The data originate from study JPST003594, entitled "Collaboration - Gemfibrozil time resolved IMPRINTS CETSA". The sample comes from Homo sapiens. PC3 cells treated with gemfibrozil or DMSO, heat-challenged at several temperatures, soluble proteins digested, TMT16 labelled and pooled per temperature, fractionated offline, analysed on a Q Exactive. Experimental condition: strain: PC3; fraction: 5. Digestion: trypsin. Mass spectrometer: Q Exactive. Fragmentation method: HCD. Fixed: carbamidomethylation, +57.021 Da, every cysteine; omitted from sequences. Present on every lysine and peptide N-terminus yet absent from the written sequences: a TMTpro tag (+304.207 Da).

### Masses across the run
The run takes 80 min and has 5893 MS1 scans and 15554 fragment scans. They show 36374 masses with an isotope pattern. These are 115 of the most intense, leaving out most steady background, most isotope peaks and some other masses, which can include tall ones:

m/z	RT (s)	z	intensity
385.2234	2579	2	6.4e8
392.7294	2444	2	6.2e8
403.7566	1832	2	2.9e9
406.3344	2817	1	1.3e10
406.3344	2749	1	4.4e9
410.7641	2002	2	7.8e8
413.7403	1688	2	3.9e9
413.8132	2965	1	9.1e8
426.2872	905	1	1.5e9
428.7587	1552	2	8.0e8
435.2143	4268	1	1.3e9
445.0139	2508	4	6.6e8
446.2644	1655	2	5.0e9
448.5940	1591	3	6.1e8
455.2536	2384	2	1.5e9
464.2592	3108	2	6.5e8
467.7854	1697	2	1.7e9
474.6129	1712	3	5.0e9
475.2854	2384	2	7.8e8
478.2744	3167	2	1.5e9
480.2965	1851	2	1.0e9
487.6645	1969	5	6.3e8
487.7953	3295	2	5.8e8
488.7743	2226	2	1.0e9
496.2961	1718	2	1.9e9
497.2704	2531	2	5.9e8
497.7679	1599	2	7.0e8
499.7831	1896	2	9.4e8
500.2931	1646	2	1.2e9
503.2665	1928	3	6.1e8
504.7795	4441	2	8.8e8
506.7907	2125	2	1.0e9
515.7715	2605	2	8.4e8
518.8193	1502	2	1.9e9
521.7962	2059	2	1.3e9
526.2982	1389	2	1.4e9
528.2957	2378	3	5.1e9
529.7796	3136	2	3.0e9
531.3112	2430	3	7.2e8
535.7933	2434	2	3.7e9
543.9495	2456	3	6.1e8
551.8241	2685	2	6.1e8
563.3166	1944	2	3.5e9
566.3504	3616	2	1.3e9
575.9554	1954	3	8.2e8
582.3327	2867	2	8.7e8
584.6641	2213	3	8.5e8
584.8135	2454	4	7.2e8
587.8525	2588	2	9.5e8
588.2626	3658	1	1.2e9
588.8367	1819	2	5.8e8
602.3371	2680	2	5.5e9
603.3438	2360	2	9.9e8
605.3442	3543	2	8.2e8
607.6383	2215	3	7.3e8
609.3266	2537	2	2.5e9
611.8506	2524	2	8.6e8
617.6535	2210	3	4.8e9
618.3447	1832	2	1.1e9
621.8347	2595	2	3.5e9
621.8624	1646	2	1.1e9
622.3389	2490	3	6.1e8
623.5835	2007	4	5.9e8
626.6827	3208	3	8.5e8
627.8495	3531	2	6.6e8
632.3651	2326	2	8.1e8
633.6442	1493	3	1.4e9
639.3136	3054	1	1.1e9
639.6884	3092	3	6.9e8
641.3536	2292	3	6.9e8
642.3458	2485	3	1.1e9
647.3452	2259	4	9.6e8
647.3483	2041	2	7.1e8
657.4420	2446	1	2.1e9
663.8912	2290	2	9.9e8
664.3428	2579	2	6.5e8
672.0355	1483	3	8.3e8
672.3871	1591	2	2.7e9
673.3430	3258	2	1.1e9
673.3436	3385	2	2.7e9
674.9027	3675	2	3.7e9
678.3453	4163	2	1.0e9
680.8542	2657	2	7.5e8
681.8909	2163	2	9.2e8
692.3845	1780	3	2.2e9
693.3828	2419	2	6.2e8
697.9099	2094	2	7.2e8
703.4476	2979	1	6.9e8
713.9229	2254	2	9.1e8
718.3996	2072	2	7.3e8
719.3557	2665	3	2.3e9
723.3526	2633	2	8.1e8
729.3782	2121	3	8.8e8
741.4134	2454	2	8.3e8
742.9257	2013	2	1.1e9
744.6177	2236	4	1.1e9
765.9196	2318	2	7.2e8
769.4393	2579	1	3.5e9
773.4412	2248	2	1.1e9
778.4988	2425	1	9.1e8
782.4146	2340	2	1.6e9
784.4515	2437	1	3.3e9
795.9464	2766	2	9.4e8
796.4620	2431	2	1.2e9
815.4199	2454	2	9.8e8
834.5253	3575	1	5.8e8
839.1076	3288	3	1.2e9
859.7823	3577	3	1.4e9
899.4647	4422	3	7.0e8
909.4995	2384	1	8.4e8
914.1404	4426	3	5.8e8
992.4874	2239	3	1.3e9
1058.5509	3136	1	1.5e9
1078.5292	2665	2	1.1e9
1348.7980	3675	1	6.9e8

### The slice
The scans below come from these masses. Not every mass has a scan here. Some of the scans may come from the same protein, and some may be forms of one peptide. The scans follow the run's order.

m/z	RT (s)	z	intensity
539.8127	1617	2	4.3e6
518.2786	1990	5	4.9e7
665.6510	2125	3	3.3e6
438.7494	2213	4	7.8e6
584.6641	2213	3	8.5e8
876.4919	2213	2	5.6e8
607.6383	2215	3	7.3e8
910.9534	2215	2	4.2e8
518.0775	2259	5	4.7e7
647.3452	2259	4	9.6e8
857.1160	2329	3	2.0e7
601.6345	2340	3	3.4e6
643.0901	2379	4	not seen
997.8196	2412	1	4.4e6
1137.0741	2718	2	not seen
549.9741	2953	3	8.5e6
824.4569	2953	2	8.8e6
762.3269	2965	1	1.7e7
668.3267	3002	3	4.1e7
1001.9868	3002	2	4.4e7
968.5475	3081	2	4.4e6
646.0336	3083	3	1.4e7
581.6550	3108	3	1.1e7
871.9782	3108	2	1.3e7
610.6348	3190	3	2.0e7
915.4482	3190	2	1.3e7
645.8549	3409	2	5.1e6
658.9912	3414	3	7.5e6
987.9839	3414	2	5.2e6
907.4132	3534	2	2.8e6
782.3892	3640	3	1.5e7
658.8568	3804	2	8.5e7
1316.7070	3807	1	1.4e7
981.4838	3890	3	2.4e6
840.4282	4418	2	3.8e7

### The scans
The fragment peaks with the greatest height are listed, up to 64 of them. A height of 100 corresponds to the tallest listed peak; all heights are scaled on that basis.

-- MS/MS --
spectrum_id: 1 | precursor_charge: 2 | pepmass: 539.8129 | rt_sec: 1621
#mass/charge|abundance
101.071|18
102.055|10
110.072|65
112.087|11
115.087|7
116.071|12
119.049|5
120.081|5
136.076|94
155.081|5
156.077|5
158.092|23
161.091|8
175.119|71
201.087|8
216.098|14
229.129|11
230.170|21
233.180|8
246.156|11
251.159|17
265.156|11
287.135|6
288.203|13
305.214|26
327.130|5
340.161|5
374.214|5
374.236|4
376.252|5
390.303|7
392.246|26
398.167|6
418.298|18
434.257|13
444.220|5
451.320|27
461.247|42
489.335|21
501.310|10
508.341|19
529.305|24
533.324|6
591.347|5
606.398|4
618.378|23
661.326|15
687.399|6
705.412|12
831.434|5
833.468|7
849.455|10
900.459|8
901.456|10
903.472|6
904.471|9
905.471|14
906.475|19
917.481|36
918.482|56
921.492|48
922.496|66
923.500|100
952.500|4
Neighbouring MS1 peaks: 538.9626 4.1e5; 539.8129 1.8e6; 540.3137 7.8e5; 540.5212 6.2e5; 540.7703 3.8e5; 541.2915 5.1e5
Possible peptides:
  LAESQAR 0.99
Explained peaks:
- imm. Q, 101.071
- imm. E, 102.055
- imm. R-NH3, 112.087
- y1-NH3, 158.092
- y1, 175.119
- y2-NH3, 229.129
- y2, 246.156
- y5-NH3(2+), 287.135
- whole tag, 305.214
- y3, 374.214
- a1, 390.303
- b1, 418.298
- y4-NH3, 444.220
- y4, 461.247
- b2, 489.335
- b3, 618.378
- y6, 661.326
- b4-H2O, 687.399
- b4, 705.412
- b5, 833.468

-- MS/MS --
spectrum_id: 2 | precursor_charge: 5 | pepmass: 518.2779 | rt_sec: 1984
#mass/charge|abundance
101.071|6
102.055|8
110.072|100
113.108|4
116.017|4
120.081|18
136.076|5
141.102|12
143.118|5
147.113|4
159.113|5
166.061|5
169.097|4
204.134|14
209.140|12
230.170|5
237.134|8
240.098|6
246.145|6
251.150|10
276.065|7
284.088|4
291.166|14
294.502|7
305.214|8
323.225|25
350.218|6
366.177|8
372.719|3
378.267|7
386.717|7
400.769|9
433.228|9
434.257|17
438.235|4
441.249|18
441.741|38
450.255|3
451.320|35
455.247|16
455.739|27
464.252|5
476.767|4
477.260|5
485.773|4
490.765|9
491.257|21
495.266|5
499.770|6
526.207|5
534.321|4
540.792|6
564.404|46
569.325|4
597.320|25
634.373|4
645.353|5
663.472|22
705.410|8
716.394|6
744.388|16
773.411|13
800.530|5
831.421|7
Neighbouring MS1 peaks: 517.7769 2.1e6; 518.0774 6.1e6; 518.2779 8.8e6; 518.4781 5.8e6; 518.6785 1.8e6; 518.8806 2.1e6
Possible peptides:
  QQTQHAVEGDCDIHVLK as its M+1 isotope 0.90
Explained peaks:
- imm. Q, 101.071
- imm. E, 102.055
- imm. H, 110.072
- internal HV-CO, 209.140
- internal HV, 237.134
- internal IH, 251.150
- internal DC, 276.065
- whole tag, 305.214
- internal IHV, 350.218
- internal DIH, 366.177
- y4(2+), 400.769
- y1, 451.320
- b5-H2O(2+), 455.247
- b5-NH3(2+), 455.739
- b5(2+), 464.252
- b6-H2O(2+), 490.765
- b6-NH3(2+), 491.257
- b6(2+), 499.770
- internal CDIH, 526.207
- b7-NH3(2+), 540.792
- y2, 564.404
- b3-NH3, 645.353
- y3, 663.472
- b4-NH3, 773.411
- y4, 800.530

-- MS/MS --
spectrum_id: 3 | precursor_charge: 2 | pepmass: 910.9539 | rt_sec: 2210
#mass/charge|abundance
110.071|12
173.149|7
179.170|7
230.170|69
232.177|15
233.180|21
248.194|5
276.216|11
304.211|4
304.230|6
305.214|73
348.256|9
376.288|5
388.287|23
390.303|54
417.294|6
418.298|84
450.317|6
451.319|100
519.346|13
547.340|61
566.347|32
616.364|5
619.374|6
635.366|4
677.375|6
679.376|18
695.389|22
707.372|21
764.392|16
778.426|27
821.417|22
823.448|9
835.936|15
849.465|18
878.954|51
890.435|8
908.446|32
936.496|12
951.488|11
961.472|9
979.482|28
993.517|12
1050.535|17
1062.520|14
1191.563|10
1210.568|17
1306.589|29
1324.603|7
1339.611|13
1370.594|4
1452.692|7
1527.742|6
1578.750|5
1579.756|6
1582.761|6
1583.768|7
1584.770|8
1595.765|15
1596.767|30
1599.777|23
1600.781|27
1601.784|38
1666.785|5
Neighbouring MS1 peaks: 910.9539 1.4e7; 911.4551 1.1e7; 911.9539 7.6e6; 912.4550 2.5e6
Possible peptides:
  LECGGSAM[Oxidation]EDK 0.99
Explained peaks:
- whole tag, 305.214
- a1, 390.303
- b1, 418.298
- y1, 451.319
- a2, 519.346
- b2, 547.340
- y2, 566.347
- y3-H2O, 677.375
- a3, 679.376
- y3, 695.389
- b3, 707.372
- b4, 764.392
- y4-CH4SO, 778.426
- b5, 821.417
- y5-CH4SO, 849.465
- parent-CH4SO(2+), 878.954
- b6-H2O, 890.435
- b6, 908.446
- y6-CH4SO, 936.496
- a7, 951.488
- b7-H2O, 961.472
- b7, 979.482
- y7-CH4SO, 993.517
- y8-CH4SO, 1050.535
- b8-CH4SO, 1062.520
- b9-CH4SO, 1191.563
- y9-CH4SO, 1210.568
- b10-CH4SO, 1306.589
- y10-CH4SO, 1339.611
- b10, 1370.594

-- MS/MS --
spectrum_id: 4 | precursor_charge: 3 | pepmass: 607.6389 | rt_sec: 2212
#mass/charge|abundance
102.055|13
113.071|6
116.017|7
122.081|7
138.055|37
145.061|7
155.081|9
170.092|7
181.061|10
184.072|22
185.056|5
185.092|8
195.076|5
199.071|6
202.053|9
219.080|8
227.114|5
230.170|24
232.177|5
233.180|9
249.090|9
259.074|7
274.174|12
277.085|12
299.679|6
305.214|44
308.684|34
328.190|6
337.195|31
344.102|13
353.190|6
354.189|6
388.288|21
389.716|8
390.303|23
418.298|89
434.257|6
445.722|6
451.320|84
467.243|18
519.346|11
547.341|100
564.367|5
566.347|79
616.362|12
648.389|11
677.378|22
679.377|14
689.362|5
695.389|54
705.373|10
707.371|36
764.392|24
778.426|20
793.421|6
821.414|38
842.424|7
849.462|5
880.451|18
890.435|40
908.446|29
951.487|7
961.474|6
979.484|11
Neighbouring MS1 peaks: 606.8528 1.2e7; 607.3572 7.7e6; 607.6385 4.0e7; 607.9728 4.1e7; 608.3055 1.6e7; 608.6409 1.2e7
Same neutral mass as scan 3, at another charge and at about the same time. Shared peaks include scan 3's b3, b4, b5, b6, b7, y1, y2 and y3.
Possible peptides:
  LECGGSAM[Oxidation]EDK 0.99
Explained peaks:
- imm. E, 102.055
- internal GS, 145.061
- internal AM[Oxidation], 219.080
- internal M[Oxidation]E-CO, 249.090
- internal M[Oxidation]E-H2O, 259.074
- internal M[Oxidation]E, 277.085
- whole tag, 305.214
- a1, 390.303
- b1, 418.298
- y1, 451.320
- a2, 519.346
- b2, 547.341
- y2, 566.347
- y3-H2O, 677.378
- a3, 679.377
- b3-H2O, 689.362
- y3, 695.389
- b3, 707.371
- b4, 764.392
- y4-CH4SO, 778.426
- a5, 793.421
- b5, 821.414
- y4, 842.424
- y5-CH4SO, 849.462
- a6, 880.451
- b6-H2O, 890.435
- b6, 908.446
- a7, 951.487
- b7-H2O, 961.474
- b7, 979.484

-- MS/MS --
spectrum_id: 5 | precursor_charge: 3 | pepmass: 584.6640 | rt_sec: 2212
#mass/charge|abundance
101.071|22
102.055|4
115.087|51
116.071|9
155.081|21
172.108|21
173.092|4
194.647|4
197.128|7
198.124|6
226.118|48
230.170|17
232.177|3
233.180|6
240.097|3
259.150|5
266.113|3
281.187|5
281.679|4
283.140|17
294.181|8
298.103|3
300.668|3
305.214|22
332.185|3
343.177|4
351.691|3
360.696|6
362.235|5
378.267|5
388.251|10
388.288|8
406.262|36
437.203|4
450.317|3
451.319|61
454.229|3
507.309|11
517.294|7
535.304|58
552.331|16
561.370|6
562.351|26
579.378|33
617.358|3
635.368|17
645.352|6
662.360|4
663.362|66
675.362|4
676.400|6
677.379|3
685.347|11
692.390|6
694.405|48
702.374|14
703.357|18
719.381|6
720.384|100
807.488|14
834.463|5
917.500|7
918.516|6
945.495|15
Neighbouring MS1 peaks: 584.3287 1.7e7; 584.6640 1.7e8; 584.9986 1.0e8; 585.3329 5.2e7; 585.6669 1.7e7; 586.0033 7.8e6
Possible peptides:
  TEQGPQIDQK 0.99
Explained peaks:
- imm. Q, 101.071
- imm. E, 102.055
- internal GP, 155.081
- internal PQ-CO, 198.124
- internal PQ, 226.118
- y2-NH3(2+), 281.679
- internal QGP, 283.140
- whole tag, 305.214
- a1, 378.267
- b1, 406.262
- y1, 451.319
- internal PQID, 454.229
- a2, 507.309
- b2-H2O, 517.294
- b2, 535.304
- y2-H2O, 561.370
- y2-NH3, 562.351
- y2, 579.378
- a3, 635.368
- b3-H2O, 645.352
- b3, 663.362
- y3-H2O, 676.400
- y3-NH3, 677.379
- a4, 692.390
- y3, 694.405
- b4-H2O, 702.374
- b4-NH3, 703.357
- b4, 720.384
- y4, 807.488
- a6, 917.500
- y5-NH3, 918.516
- b6, 945.495

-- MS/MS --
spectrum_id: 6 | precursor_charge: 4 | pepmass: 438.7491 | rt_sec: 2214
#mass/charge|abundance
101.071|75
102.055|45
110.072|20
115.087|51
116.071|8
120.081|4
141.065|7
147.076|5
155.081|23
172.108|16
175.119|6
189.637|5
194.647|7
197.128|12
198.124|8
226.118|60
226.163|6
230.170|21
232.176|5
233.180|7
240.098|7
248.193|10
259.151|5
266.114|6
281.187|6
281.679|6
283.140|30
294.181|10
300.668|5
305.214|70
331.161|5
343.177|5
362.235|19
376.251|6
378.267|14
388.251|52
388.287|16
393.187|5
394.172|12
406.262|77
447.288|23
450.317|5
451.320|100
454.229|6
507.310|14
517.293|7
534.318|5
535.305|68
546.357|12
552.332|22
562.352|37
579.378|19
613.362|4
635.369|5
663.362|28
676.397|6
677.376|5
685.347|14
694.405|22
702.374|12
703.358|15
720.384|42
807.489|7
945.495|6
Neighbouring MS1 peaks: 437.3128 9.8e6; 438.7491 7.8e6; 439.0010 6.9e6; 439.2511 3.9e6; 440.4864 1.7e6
Same neutral mass as scan 5, in a different charge state and at about the same time. Shared peaks include that scan's b2, b3, b4, b6, y1, y2, y3 and y4.
Possible peptides:
  TEQGPQIDQK 0.99
Explained peaks:
- imm. Q, 101.071
- imm. E, 102.055
- y1(2+), 226.163
- y2-NH3(2+), 281.679
- internal QGP, 283.140
- whole tag, 305.214
- a1, 378.267
- b1, 406.262
- y1, 451.320
- internal PQID, 454.229
- a2, 507.310
- b2-H2O, 517.293
- b2, 535.305
- y2-NH3, 562.352
- y2, 579.378
- a3, 635.369
- b3, 663.362
- y3-H2O, 676.397
- y3-NH3, 677.376
- y3, 694.405
- b4-H2O, 702.374
- b4-NH3, 703.358
- b4, 720.384
- y4, 807.489
- b6, 945.495

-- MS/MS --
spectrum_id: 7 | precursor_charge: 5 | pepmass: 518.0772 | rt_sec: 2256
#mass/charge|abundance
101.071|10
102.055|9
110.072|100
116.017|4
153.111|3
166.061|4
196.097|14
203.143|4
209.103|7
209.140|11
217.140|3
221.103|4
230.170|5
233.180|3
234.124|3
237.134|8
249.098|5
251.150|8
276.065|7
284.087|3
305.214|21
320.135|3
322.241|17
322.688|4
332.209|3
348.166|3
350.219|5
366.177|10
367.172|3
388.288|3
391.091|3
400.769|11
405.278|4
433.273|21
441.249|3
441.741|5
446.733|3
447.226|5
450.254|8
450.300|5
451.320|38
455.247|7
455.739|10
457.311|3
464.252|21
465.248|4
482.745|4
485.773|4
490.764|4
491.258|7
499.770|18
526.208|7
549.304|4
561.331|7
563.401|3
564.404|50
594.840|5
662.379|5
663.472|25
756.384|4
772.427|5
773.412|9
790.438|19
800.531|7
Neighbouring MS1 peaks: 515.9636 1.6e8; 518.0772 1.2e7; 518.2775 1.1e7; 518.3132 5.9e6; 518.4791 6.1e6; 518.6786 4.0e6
Possible peptides:
  QQTQHAVEGDCDIHVLK 0.99
Explained peaks:
- imm. Q, 101.071
- imm. E, 102.055
- imm. H, 110.072
- internal HA, 209.103
- internal HV-CO, 209.140
- internal HV, 237.134
- internal IH, 251.150
- internal DC, 276.065
- whole tag, 305.214
- internal IHV, 350.219
- internal DIH, 366.177
- internal TQH, 367.172
- internal DCD, 391.091
- y4(2+), 400.769
- a1, 405.278
- b1, 433.273
- y1, 451.320
- b5-H2O(2+), 455.247
- b5-NH3(2+), 455.739
- y5(2+), 457.311
- b5(2+), 464.252
- internal DIHV, 465.248
- b6-H2O(2+), 490.764
- b6-NH3(2+), 491.258
- b6(2+), 499.770
- internal CDIH, 526.208
- b7(2+), 549.304
- b2, 561.331
- y2, 564.404
- y7(2+), 594.840
- b3, 662.379
- y3, 663.472
- b4-H2O, 772.427
- b4-NH3, 773.412
- b4, 790.438
- y4, 800.531

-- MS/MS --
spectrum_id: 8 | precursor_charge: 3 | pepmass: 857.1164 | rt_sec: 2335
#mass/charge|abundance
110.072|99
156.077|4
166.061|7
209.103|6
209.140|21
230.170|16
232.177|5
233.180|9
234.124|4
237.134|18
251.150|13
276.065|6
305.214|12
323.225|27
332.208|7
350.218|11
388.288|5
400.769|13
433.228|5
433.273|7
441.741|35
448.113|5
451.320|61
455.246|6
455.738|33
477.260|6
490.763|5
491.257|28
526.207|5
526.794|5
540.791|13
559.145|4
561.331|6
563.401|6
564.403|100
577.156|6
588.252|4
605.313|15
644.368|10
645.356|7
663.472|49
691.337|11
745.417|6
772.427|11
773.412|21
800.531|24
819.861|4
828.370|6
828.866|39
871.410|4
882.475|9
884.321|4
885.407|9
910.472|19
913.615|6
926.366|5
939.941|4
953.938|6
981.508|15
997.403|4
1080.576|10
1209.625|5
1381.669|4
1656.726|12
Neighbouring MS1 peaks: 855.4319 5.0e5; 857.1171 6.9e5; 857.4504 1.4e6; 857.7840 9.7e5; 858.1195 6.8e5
Against scan 7, this peptide measures about 17.02 Da lighter. The peaks in common include that scan's b1, b2, y1, y2, y3, y4 and y4(2+). Shifted by that mass, divided by the ion's charge: scan 7's b4 to 773.412, b5(2+) to 455.738, b6(2+) to 491.257, b7(2+) to 540.791.
Possible peptides:
  QQTQ[Ammonia-loss]HAVEGDCDIHVLK 0.65
Explained peaks:
- imm. H, 110.072
- internal HA, 209.103
- internal HV-CO, 209.140
- internal HV, 237.134
- internal IH, 251.150
- internal DC, 276.065
- whole tag, 305.214
- internal IHV, 350.218
- y4(2+), 400.769
- b1, 433.273
- internal GDCD, 448.113
- y1, 451.320
- b5(2+), 455.738
- b6(2+), 491.257
- internal CDIH, 526.207
- b7(2+), 540.791
- b2, 561.331
- y2, 564.403
- b8(2+), 605.313
- b3-H2O, 644.368
- b3-NH3, 645.356
- y3, 663.472
- b10(2+), 691.337
- a4, 745.417
- b4, 773.412
- y4, 800.531
- b12-H2O(2+), 819.861
- b12(2+), 828.866
- a5, 882.475
- b13(2+), 885.407
- b5, 910.472
- y5, 913.615
- b14(2+), 953.938
- b6, 981.508
- b7, 1080.576
- b8, 1209.625
- b10, 1381.669
- b12, 1656.726

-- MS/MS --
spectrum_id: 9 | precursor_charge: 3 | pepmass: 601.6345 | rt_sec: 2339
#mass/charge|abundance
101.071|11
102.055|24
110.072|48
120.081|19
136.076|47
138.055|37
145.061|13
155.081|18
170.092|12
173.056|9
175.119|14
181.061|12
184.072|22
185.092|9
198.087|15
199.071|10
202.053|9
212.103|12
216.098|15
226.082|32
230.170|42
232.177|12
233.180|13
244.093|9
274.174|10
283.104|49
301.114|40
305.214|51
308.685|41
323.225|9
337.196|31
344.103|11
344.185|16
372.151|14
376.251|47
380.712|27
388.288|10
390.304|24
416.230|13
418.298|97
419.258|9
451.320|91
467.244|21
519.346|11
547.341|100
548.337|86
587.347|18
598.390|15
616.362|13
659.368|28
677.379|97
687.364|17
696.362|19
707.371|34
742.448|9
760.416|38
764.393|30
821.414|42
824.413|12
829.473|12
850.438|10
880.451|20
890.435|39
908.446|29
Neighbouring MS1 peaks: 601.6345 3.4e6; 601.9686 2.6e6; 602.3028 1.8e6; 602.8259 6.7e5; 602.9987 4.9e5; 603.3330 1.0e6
Against scan 3, the neutral mass is about 18.01 Da lighter. The peaks in common include that scan's b1, b2, b3, b4, b5, b6 and y1. Shifted by that mass: scan 3's y2 to 548.337, y3 to 677.379.
Possible peptides:
  LECGGSAM[Oxidation]ED[Dehydrated]K 0.90
Explained peaks:
- imm. E, 102.055
- internal GS, 145.061
- internal GSA-H2O, 198.087
- internal GSA, 216.098
- whole tag, 305.214
- a1, 390.304
- b1, 418.298
- y1, 451.320
- a2, 519.346
- b2, 547.341
- y2, 548.337
- y3-H2O, 659.368
- y3, 677.379
- b3, 707.371
- y4-CH4SO, 760.416
- b4, 764.393
- b5, 821.414
- y4, 824.413
- a6, 880.451
- b6-H2O, 890.435
- b6, 908.446

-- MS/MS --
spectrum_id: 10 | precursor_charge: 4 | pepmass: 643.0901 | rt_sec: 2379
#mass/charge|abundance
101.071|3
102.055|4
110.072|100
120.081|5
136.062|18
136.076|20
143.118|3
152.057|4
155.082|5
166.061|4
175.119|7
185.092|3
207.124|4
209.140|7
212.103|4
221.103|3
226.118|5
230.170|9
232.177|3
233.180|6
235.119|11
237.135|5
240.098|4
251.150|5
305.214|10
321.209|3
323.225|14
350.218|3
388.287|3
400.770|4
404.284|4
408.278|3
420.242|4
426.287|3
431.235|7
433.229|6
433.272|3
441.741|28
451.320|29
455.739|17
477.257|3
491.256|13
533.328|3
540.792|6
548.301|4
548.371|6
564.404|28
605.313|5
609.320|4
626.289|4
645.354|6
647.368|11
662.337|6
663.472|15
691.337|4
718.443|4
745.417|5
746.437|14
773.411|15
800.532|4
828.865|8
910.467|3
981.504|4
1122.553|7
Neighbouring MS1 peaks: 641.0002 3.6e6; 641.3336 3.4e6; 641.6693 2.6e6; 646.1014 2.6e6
Possible peptides:
  QQ[Ammonia-loss]TQHAVEGDCDIHVLK 0.50
  QQTQ[Ammonia-loss]HAVEGDCDIHVLK 0.20
Positional isomers that this scan does not fully resolve.
Explained peaks, taking the likeliest candidate:
- imm. Q, 101.071
- imm. E, 102.055
- imm. H, 110.072
- internal HV-CO, 209.140
- internal HV, 237.135
- internal IH, 251.150
- whole tag, 305.214
- internal IHV, 350.218
- y4(2+), 400.770
- b1, 433.272
- y1, 451.320
- b5(2+), 455.739
- b6(2+), 491.256
- b7(2+), 540.792
- y2, 564.404
- b8(2+), 605.313
- b3, 645.354
- y3, 663.472
- b10(2+), 691.337
- a4, 745.417
- b4, 773.411
- y4, 800.532
- b12(2+), 828.865
- b5, 910.467
- b6, 981.504

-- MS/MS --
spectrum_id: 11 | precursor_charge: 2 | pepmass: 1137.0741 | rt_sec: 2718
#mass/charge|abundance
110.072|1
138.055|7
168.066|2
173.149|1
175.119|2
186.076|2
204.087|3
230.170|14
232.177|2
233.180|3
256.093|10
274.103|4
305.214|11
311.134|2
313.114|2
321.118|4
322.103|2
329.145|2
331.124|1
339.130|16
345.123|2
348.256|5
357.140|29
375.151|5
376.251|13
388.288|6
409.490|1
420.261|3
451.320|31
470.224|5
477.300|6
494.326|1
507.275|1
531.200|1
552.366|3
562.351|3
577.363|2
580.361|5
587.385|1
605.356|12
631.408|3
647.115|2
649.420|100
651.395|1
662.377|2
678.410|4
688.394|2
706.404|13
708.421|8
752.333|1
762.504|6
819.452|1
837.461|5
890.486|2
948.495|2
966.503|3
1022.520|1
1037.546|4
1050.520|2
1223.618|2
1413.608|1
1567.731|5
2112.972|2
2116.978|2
Possible peptides:
  ATQTPSCWAEEGAEK 0.99
Explained peaks:
- whole tag, 305.214
- internal PSC, 345.123
- a1, 348.256
- b1, 376.251
- y1, 451.320
- b2, 477.300
- internal PSCW, 531.200
- y2-H2O, 562.351
- a3, 577.363
- y2, 580.361
- b3, 605.356
- y3, 651.395
- a4, 678.410
- b4-H2O, 688.394
- b4, 706.404
- y4, 708.421
- y5-H2O, 819.452
- y5, 837.461
- b6, 890.486
- y6-H2O, 948.495
- y6, 966.503
- a7, 1022.520
- y7, 1037.546
- b7, 1050.520
- y8, 1223.618
- y11, 1567.731

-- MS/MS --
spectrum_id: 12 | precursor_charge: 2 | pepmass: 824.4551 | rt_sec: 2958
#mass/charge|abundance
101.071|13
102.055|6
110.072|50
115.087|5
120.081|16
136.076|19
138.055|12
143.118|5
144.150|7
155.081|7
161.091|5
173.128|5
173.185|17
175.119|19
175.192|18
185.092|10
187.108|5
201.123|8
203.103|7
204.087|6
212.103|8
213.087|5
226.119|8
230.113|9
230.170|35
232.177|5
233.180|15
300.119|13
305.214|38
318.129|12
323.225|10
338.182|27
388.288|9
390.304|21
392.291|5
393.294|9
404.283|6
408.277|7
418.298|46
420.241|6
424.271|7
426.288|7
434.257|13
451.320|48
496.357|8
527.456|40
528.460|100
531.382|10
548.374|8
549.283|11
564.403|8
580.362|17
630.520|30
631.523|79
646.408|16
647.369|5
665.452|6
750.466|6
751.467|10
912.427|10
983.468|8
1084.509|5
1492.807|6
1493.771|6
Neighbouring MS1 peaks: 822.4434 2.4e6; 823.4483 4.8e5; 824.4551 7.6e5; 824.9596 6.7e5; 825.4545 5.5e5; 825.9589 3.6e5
Possible peptides:
  EDFSEATLK 0.90
Explained peaks:
- imm. E, 102.055
- imm. F, 120.081
- whole tag, 305.214
- b1, 434.257
- y1, 451.320
- b2, 549.283
- y2, 564.403
- y3, 665.452
- b5, 912.427
- b6, 983.468
- b7, 1084.509

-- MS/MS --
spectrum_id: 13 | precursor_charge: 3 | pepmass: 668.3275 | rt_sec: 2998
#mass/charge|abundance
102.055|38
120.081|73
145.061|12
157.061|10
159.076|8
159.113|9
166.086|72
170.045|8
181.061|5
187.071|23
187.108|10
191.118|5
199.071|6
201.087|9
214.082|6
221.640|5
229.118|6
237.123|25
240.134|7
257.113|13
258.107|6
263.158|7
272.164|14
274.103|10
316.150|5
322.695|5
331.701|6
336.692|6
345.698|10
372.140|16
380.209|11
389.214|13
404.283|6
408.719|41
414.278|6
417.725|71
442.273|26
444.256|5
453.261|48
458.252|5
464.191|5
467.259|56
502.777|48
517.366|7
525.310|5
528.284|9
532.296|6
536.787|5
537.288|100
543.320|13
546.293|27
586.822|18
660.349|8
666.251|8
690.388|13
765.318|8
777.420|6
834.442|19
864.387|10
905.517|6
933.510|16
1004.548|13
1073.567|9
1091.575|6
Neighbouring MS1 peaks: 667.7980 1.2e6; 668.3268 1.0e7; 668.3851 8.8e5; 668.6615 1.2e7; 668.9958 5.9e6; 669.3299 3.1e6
Possible peptides:
  HTFSGVASVESSSGEAF 0.99
Explained peaks:
- imm. E, 102.055
- imm. F, 120.081
- internal SG, 145.061
- internal AS, 159.076
- internal SV-CO, 159.113
- y1, 166.086
- internal GE, 187.071
- internal SV, 187.108
- internal EA, 201.087
- b1(2+), 221.640
- internal VE, 229.118
- y2, 237.123
- internal GEA, 258.107
- b2-H2O(2+), 263.158
- b2(2+), 272.164
- internal SGE, 274.103
- internal SVE, 316.150
- b3-H2O(2+), 336.692
- b3(2+), 345.698
- b4-H2O(2+), 380.209
- b4(2+), 389.214
- b5-H2O(2+), 408.719
- a1, 414.278
- b5(2+), 417.725
- b1, 442.273
- b6-H2O(2+), 458.252
- b6(2+), 467.259
- b7(2+), 502.777
- b2-H2O, 525.310
- b8-H2O(2+), 537.288
- b2, 543.320
- b8(2+), 546.293
- b9-H2O(2+), 586.822
- b10(2+), 660.349
- b3, 690.388
- b4, 777.420
- b5, 834.442
- a6, 905.517
- b6, 933.510
- b7, 1004.548
- b8-H2O, 1073.567
- b8, 1091.575

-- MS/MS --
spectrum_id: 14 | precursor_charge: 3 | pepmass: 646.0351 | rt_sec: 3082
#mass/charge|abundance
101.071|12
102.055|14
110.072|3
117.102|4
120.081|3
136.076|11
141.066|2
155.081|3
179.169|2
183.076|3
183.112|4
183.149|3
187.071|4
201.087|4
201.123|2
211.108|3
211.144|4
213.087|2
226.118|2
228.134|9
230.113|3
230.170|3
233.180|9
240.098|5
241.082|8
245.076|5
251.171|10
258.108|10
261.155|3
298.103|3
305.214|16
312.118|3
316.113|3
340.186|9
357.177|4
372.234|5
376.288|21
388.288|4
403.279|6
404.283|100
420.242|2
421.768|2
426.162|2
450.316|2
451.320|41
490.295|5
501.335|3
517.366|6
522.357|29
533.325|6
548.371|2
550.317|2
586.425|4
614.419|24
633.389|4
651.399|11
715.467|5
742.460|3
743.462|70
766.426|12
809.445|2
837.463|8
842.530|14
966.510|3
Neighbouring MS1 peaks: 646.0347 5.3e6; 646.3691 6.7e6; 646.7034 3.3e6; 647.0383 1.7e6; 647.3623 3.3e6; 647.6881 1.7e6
Possible peptides:
  VPLEVQEADEAK 0.99
Explained peaks:
- imm. Q, 101.071
- imm. E, 102.055
- internal EA-H2O, 183.076
- internal PL-CO, 183.149
- internal AD, 187.071
- internal EA, 201.087
- internal PL, 211.144
- internal VQ, 228.134
- internal QE-CO, 230.113
- internal QE-H2O, 240.098
- internal DE, 245.076
- internal QE, 258.108
- internal EAD-H2O, 298.103
- whole tag, 305.214
- internal EAD, 316.113
- internal PLE, 340.186
- internal EVQ, 357.177
- a1, 376.288
- b1, 404.283
- y1, 451.320
- b2, 501.335
- y2, 522.357
- a3, 586.425
- b3, 614.419
- y3-H2O, 633.389
- y3, 651.399
- a4, 715.467
- b4, 743.462
- y4, 766.426
- y5, 837.463
- b5, 842.530
- y6, 966.510

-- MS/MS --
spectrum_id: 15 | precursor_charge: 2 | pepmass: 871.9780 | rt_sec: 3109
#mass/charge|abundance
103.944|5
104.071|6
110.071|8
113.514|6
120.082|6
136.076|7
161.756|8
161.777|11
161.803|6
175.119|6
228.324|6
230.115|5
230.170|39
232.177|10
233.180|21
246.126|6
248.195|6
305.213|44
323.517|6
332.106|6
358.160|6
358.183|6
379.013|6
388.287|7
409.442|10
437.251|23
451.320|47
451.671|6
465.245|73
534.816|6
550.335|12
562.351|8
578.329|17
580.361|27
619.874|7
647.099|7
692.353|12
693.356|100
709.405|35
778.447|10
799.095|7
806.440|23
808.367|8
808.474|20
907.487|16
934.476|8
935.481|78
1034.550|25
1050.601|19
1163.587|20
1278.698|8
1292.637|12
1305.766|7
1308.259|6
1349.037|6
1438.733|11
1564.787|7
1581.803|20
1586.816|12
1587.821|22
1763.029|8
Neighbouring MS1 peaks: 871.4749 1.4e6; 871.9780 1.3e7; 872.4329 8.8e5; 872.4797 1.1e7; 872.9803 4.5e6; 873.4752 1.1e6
Possible peptides:
  CIDLEVEEK 0.99
Explained peaks:
- whole tag, 305.213
- internal DLE, 358.160
- a1, 437.251
- y1, 451.320
- b1, 465.245
- a2, 550.335
- y2-H2O, 562.351
- b2, 578.329
- y2, 580.361
- b3, 693.356
- y3, 709.405
- a4, 778.447
- b4, 806.440
- y4, 808.474
- a5, 907.487
- b5, 935.481
- b6, 1034.550
- y6, 1050.601
- b7, 1163.587
- b8, 1292.637

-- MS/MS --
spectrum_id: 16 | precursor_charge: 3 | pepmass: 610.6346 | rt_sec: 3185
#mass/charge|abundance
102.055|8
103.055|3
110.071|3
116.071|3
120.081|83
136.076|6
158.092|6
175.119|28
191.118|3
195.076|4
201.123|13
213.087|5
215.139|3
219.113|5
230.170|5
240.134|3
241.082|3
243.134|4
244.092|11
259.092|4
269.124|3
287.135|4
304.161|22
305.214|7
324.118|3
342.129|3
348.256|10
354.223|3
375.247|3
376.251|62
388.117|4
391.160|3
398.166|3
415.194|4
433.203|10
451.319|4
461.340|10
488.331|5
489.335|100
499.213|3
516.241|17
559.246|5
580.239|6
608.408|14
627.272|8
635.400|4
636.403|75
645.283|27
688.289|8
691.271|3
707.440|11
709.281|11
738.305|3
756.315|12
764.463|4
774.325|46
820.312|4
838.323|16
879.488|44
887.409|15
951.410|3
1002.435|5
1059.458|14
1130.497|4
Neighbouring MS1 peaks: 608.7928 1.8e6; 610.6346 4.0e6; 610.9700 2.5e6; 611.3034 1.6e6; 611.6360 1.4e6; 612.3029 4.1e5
Possible peptides:
  ALFAGDIEEM[Oxidation]EER 0.99
Explained peaks:
- imm. E, 102.055
- imm. F, 120.081
- y1-NH3, 158.092
- y1, 175.119
- internal FA-CO, 191.118
- internal IE-CO, 215.139
- internal FA, 219.113
- internal EE-H2O, 241.082
- internal IE, 243.134
- internal AGD, 244.092
- internal EE, 259.092
- y2-NH3, 287.135
- y2, 304.161
- whole tag, 305.214
- a1, 348.256
- b1, 376.251
- internal FAGD, 391.160
- y3-H2O, 415.194
- y3, 433.203
- a2, 461.340
- b2, 489.335
- y4-CH4SO, 516.241
- y4, 580.239
- a3, 608.408
- b3, 636.403
- y5-CH4SO, 645.283
- y5-H2O, 691.271
- b4, 707.440
- y5, 709.281
- b5, 764.463
- y6-CH4SO, 774.325
- y6-H2O, 820.312
- y6, 838.323
- b6, 879.488
- y7-CH4SO, 887.409
- y7, 951.410
- y8-CH4SO, 1002.435
- y9-CH4SO, 1059.458
- y10-CH4SO, 1130.497

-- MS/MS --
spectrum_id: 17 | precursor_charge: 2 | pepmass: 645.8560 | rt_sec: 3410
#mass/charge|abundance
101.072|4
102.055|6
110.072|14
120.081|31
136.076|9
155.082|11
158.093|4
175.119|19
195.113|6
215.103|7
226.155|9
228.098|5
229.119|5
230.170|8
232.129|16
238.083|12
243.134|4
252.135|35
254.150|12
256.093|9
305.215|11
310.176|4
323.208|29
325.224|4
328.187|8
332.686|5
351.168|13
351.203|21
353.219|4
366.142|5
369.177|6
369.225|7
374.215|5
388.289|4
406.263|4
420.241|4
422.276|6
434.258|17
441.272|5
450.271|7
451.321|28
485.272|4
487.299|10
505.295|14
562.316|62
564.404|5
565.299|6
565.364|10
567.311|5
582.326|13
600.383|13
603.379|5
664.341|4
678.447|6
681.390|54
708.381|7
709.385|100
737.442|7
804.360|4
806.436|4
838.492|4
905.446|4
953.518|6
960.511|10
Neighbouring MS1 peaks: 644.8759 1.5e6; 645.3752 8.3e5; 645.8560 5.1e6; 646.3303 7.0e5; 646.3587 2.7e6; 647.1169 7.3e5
Possible peptides:
  EAGFPPGVVN 0.99
Explained peaks:
- imm. E, 102.055
- imm. F, 120.081
- y2-NH3, 215.103
- y2, 232.129
- internal PPG, 252.135
- internal PGV, 254.150
- whole tag, 305.215
- internal PPGV, 351.203
- internal PGVV, 353.219
- a1, 406.263
- b1, 434.258
- internal PPGVV, 450.271
- y5, 485.272
- b2, 505.295
- b3, 562.316
- y6-NH3, 565.299
- y6, 582.326
- a4, 681.390
- b4, 709.385
- b5, 806.436
- b7, 960.511

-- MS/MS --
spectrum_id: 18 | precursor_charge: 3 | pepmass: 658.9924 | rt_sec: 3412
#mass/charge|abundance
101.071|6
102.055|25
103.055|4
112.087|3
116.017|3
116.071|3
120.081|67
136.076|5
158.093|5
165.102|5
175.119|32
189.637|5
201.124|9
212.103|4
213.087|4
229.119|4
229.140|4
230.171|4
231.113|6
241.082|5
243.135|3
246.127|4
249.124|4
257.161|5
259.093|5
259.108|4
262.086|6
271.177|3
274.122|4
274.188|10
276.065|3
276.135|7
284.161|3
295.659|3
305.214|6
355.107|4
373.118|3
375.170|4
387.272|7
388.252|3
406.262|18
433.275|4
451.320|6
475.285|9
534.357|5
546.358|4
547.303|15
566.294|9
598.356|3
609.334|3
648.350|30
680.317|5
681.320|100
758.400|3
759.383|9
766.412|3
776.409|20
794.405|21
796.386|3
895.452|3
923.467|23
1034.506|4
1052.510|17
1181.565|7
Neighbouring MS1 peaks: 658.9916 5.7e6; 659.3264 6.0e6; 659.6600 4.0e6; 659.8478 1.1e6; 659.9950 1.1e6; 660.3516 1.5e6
Possible peptides:
  TCDLEEFQTCLVR 0.99
Explained peaks:
- imm. Q, 101.071
- imm. E, 102.055
- imm. R-NH3, 112.087
- imm. F, 120.081
- y1-NH3, 158.093
- y1, 175.119
- internal DL-CO, 201.124
- internal DL, 229.119
- internal EE-H2O, 241.082
- internal LE, 243.135
- internal CL-CO, 246.127
- y2-NH3, 257.161
- internal EE, 259.093
- internal TC, 262.086
- internal CL, 274.122
- y2, 274.188
- internal CD, 276.065
- internal FQ, 276.135
- whole tag, 305.214
- internal TCL, 375.170
- y3, 387.272
- b1, 406.262
- y4, 547.303
- b2, 566.294
- y5, 648.350
- b3, 681.320
- y6-H2O, 758.400
- y6-NH3, 759.383
- a4, 766.412
- y6, 776.409
- b4, 794.405
- y8-H2O, 1034.506
- y9, 1181.565

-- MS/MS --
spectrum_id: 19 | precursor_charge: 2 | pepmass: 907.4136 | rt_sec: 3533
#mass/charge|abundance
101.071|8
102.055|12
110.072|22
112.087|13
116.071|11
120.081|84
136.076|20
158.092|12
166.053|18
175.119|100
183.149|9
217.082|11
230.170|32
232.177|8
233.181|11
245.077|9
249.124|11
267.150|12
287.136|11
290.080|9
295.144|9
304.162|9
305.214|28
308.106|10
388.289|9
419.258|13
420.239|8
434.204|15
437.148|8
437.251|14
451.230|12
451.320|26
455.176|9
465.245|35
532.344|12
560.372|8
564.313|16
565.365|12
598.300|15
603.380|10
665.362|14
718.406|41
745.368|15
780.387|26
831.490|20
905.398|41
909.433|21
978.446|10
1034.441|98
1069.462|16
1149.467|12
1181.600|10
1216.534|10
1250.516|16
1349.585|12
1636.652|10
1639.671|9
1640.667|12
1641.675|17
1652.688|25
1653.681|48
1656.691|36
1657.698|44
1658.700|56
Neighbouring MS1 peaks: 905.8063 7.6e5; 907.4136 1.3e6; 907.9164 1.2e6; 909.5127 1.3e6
Possible peptides:
  CVTDECFFFER 0.99
Explained peaks:
- imm. E, 102.055
- imm. R-NH3, 112.087
- imm. F, 120.081
- y1-NH3, 158.092
- y1, 175.119
- internal TD, 217.082
- internal DE, 245.077
- internal FF-CO, 267.150
- y2-NH3, 287.136
- internal EC, 290.080
- internal FF, 295.144
- y2, 304.162
- whole tag, 305.214
- internal CF, 308.106
- y3-NH3, 434.204
- internal ECF, 437.148
- a1, 437.251
- y3, 451.230
- internal CFF, 455.176
- b1, 465.245
- b2, 564.313
- y4, 598.300
- b3, 665.362
- y5, 745.368
- b4, 780.387
- y6, 905.398
- b5, 909.433
- y7, 1034.441
- b6, 1069.462
- y8, 1149.467
- b7, 1216.534
- y9, 1250.516
- y10, 1349.585

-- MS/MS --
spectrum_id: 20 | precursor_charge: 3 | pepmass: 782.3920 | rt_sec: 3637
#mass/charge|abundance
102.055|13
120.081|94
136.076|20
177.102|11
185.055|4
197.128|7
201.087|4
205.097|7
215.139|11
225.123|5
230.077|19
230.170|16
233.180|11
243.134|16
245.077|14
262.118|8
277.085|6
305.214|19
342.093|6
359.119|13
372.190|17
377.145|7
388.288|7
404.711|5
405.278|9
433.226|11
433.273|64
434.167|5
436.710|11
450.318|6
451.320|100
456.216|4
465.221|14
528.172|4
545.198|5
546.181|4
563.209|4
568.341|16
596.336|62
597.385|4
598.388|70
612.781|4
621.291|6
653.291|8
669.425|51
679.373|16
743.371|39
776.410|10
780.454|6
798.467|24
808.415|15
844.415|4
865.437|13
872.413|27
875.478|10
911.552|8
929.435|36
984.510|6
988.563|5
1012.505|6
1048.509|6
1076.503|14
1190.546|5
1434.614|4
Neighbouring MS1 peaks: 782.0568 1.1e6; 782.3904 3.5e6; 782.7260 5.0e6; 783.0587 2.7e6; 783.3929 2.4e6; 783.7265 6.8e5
Possible peptides:
  QYM[Oxidation]EGFNDELEAFK 0.99
Explained peaks:
- imm. E, 102.055
- imm. F, 120.081
- imm. Y, 136.076
- internal GF-CO, 177.102
- internal EA, 201.087
- internal GF, 205.097
- internal EL-CO, 215.139
- internal EL-H2O, 225.123
- internal ND, 230.077
- internal EL, 243.134
- internal DE, 245.077
- internal FN, 262.118
- internal M[Oxidation]E, 277.085
- whole tag, 305.214
- internal NDE, 359.119
- internal FND, 377.145
- a1, 405.278
- b1, 433.273
- internal GFND, 434.167
- y1, 451.320
- a2, 568.341
- b2, 596.336
- y2, 598.388
- y3, 669.425
- b3-CH4SO, 679.373
- b3, 743.371
- y4-H2O, 780.454
- y4, 798.467
- b4-CH4SO, 808.415
- a4, 844.415
- b5-CH4SO, 865.437
- b4, 872.413
- y5, 911.552
- b5, 929.435
- b6-CH4SO, 1012.505
- a6, 1048.509
- b6, 1076.503
- b7, 1190.546
- b9, 1434.614

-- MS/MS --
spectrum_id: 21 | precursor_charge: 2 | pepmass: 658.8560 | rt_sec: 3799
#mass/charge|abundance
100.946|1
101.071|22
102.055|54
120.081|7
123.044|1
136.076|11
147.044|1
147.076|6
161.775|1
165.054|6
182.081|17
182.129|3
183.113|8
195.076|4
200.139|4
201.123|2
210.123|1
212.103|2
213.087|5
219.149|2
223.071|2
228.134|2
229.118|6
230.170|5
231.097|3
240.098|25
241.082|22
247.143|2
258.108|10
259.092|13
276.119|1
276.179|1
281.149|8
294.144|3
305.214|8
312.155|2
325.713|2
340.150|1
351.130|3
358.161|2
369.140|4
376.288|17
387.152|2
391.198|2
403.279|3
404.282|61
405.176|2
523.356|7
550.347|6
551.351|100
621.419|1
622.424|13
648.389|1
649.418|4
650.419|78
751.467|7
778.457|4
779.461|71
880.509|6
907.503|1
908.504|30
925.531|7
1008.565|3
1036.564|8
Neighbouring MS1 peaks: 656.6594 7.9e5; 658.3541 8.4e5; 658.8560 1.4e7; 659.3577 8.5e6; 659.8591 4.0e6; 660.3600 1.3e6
Possible peptides:
  VFVEEQVY 0.99
Explained peaks:
- imm. Q, 101.071
- imm. E, 102.055
- imm. F, 120.081
- imm. Y, 136.076
- y1, 182.081
- internal QV-CO, 200.139
- internal VE-CO, 201.123
- internal FV-CO, 219.149
- internal QV, 228.134
- internal VE, 229.118
- internal EE-CO, 231.097
- internal EQ-H2O, 240.098
- internal EE-H2O, 241.082
- internal FV, 247.143
- internal EQ, 258.108
- internal EE, 259.092
- y2, 281.149
- whole tag, 305.214
- internal VEE-H2O, 340.150
- internal VEE, 358.161
- internal EEQ-H2O, 369.140
- a1, 376.288
- internal EEQ, 387.152
- y3-H2O, 391.198
- b1, 404.282
- a2, 523.356
- b2, 551.351
- a3, 622.424
- b3, 650.419
- a4, 751.467
- b4, 779.461
- a5, 880.509
- b5, 908.504
- a6, 1008.565
- b6, 1036.564

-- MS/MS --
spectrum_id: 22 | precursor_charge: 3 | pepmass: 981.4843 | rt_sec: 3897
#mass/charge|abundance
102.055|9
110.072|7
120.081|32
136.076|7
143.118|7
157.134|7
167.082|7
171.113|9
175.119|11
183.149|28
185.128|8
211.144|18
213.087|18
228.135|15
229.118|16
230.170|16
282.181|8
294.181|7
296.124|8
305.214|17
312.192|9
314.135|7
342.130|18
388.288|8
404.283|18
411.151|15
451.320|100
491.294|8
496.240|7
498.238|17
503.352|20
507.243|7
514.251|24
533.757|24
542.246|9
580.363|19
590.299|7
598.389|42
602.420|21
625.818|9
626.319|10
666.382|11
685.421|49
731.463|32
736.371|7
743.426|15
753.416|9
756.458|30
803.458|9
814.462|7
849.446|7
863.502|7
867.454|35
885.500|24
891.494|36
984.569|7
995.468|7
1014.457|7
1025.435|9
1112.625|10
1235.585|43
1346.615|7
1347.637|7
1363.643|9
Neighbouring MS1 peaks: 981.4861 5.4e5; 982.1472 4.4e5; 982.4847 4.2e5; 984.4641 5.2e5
Possible peptides:
  VVVECPDESFIQPICENATFQR 0.90
Explained peaks:
- imm. E, 102.055
- imm. F, 120.081
- y1, 175.119
- whole tag, 305.214
- internal PDE, 342.130
- b1, 404.283
- b2, 503.352
- b3, 602.420
- b4, 731.463
- y6, 736.371
- a5, 863.502
- b5, 891.494
- y10, 1235.585
- y11-NH3, 1346.615
- y11, 1363.643

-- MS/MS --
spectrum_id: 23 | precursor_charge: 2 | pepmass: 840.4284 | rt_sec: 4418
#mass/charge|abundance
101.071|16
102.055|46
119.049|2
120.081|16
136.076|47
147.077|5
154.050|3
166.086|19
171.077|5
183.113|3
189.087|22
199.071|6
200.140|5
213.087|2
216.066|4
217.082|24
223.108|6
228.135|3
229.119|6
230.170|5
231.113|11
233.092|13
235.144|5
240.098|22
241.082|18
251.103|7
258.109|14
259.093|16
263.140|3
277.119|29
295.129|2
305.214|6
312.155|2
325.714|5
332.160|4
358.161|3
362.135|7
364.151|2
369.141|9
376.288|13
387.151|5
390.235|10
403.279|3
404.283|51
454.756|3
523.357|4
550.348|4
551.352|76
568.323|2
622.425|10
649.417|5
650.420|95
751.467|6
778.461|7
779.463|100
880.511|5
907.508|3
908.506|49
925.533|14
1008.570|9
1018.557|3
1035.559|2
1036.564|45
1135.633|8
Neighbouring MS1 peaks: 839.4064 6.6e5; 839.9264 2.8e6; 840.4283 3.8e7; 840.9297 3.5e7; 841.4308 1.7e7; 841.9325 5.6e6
Relative to scan 21, the neutral mass is about 363.14 Da heavier. The peaks in common include scan 21's b1, b2, b3, b4, b5 and b6.
Possible peptides:
  VFVEEQVYSEF 0.99
Explained peaks:
- imm. Q, 101.071
- imm. E, 102.055
- imm. F, 120.081
- imm. Y, 136.076
- y1, 166.086
- internal SE-CO, 189.087
- internal SE-H2O, 199.071
- internal QV-CO, 200.140
- internal SE, 217.082
- internal YS-CO, 223.108
- internal QV, 228.135
- internal VE, 229.119
- internal YS-H2O, 233.092
- internal VY-CO, 235.144
- internal EQ-H2O, 240.098
- internal EE-H2O, 241.082
- internal YS, 251.103
- internal EQ, 258.109
- internal EE, 259.093
- internal VY, 263.140
- y2-H2O, 277.119
- y2, 295.129
- whole tag, 305.214
- internal VEE, 358.161
- y3-H2O, 364.151
- internal EEQ-H2O, 369.141
- a1, 376.288
- internal EEQ, 387.151
- b1, 404.283
- a2, 523.357
- b2, 551.352
- a3, 622.425
- b3, 650.420
- a4, 751.467
- b4, 779.463
- a5, 880.511
- b5, 908.506
- a6, 1008.570
- b6-H2O, 1018.557
- b6, 1036.564
- b7, 1135.633

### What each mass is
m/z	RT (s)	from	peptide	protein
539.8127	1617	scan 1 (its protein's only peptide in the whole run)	LAESQAR	BLOC1S3 (rests on one peptide)
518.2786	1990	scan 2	QQTQHAVEGDCDIHVLK as its M+1 isotope	AHSG of Bos taurus, a contaminant
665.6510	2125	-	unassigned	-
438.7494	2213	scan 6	TEQGPQIDQK	ALDH1A3
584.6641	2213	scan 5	TEQGPQIDQK	ALDH1A3
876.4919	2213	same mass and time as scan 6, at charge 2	TEQGPQIDQK	ALDH1A3
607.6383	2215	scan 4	LECGGSAM[Oxidation]EDK	ALDH1A3
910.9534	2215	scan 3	LECGGSAM[Oxidation]EDK	ALDH1A3
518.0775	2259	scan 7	QQTQHAVEGDCDIHVLK	AHSG of Bos taurus, a contaminant
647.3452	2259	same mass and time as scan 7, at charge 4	QQTQHAVEGDCDIHVLK	AHSG of Bos taurus, a contaminant
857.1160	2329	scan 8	QQTQ[Ammonia-loss]HAVEGDCDIHVLK (uncertain)	AHSG of Bos taurus, a contaminant, if the peptide is right
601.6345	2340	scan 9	LECGGSAM[Oxidation]ED[Dehydrated]K	ALDH1A3
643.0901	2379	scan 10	QQ[Ammonia-loss]TQHAVEGDCDIHVLK (only a guess)	AHSG of Bos taurus, a contaminant, if the peptide is right
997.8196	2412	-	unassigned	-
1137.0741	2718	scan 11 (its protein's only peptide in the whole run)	ATQTPSCWAEEGAEK	GLCCI1 (rests on one peptide)
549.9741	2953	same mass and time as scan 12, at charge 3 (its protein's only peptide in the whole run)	EDFSEATLK	TP53I3 (rests on one peptide)
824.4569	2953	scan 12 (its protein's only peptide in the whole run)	EDFSEATLK	TP53I3 (rests on one peptide)
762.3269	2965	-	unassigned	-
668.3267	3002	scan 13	HTFSGVASVESSSGEAF	AHSG of Bos taurus, a contaminant
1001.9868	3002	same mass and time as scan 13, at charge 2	HTFSGVASVESSSGEAF	AHSG of Bos taurus, a contaminant
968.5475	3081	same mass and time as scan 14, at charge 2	VPLEVQEADEAK	VARS1
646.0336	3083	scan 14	VPLEVQEADEAK	VARS1
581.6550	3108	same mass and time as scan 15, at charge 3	CIDLEVEEK	CDC37
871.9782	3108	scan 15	CIDLEVEEK	CDC37
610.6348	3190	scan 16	ALFAGDIEEM[Oxidation]EER	ELAC2
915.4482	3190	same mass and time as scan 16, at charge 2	ALFAGDIEEM[Oxidation]EER	ELAC2
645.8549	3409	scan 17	EAGFPPGVVN	ALDH1A3 (or a close relative)
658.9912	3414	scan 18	TCDLEEFQTCLVR	ELAC2
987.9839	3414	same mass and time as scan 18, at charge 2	TCDLEEFQTCLVR	ELAC2
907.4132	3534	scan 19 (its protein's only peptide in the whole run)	CVTDECFFFER	FGF2 (rests on one peptide)
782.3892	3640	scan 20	QYM[Oxidation]EGFNDELEAFK	CDC37
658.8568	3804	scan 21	VFVEEQVY	ALDH1A3
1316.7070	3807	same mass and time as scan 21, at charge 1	VFVEEQVY	ALDH1A3
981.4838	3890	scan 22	VVVECPDESFIQPICENATFQR	ELAC2
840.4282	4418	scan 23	VFVEEQVYSEF	ALDH1A3

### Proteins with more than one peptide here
- Scans 2, 7 and 13: 2 peptides of Alpha-2-HS-glycoprotein (AHSG, P12763, Bos taurus), a common contaminant. These scans cover residues 104-120 and 313-329 of its 359 residues. Scans 8 and 10 may belong here too.
- Scans 3, 4, 5, 6, 9, 17, 21 and 23: 5 peptides of Retinaldehyde dehydrogenase 3 (ALDH1A3, P47895). These scans cover residues 222-231, 320-330, 351-360 and 379-389 of its 512 residues. 1 of the peptides could also come from a close relative.
- Scans 15 and 20: 2 peptides of Hsp90 co-chaperone Cdc37 (CDC37, Q16543). These scans cover residues 194-202 and 247-260 of its 378 residues.
- Scans 16, 18 and 22: 3 peptides of Zinc phosphodiesterase ELAC protein 2 (ELAC2, Q9BQ52). These scans cover residues 307-328, 631-643 and 769-781 of its 826 residues.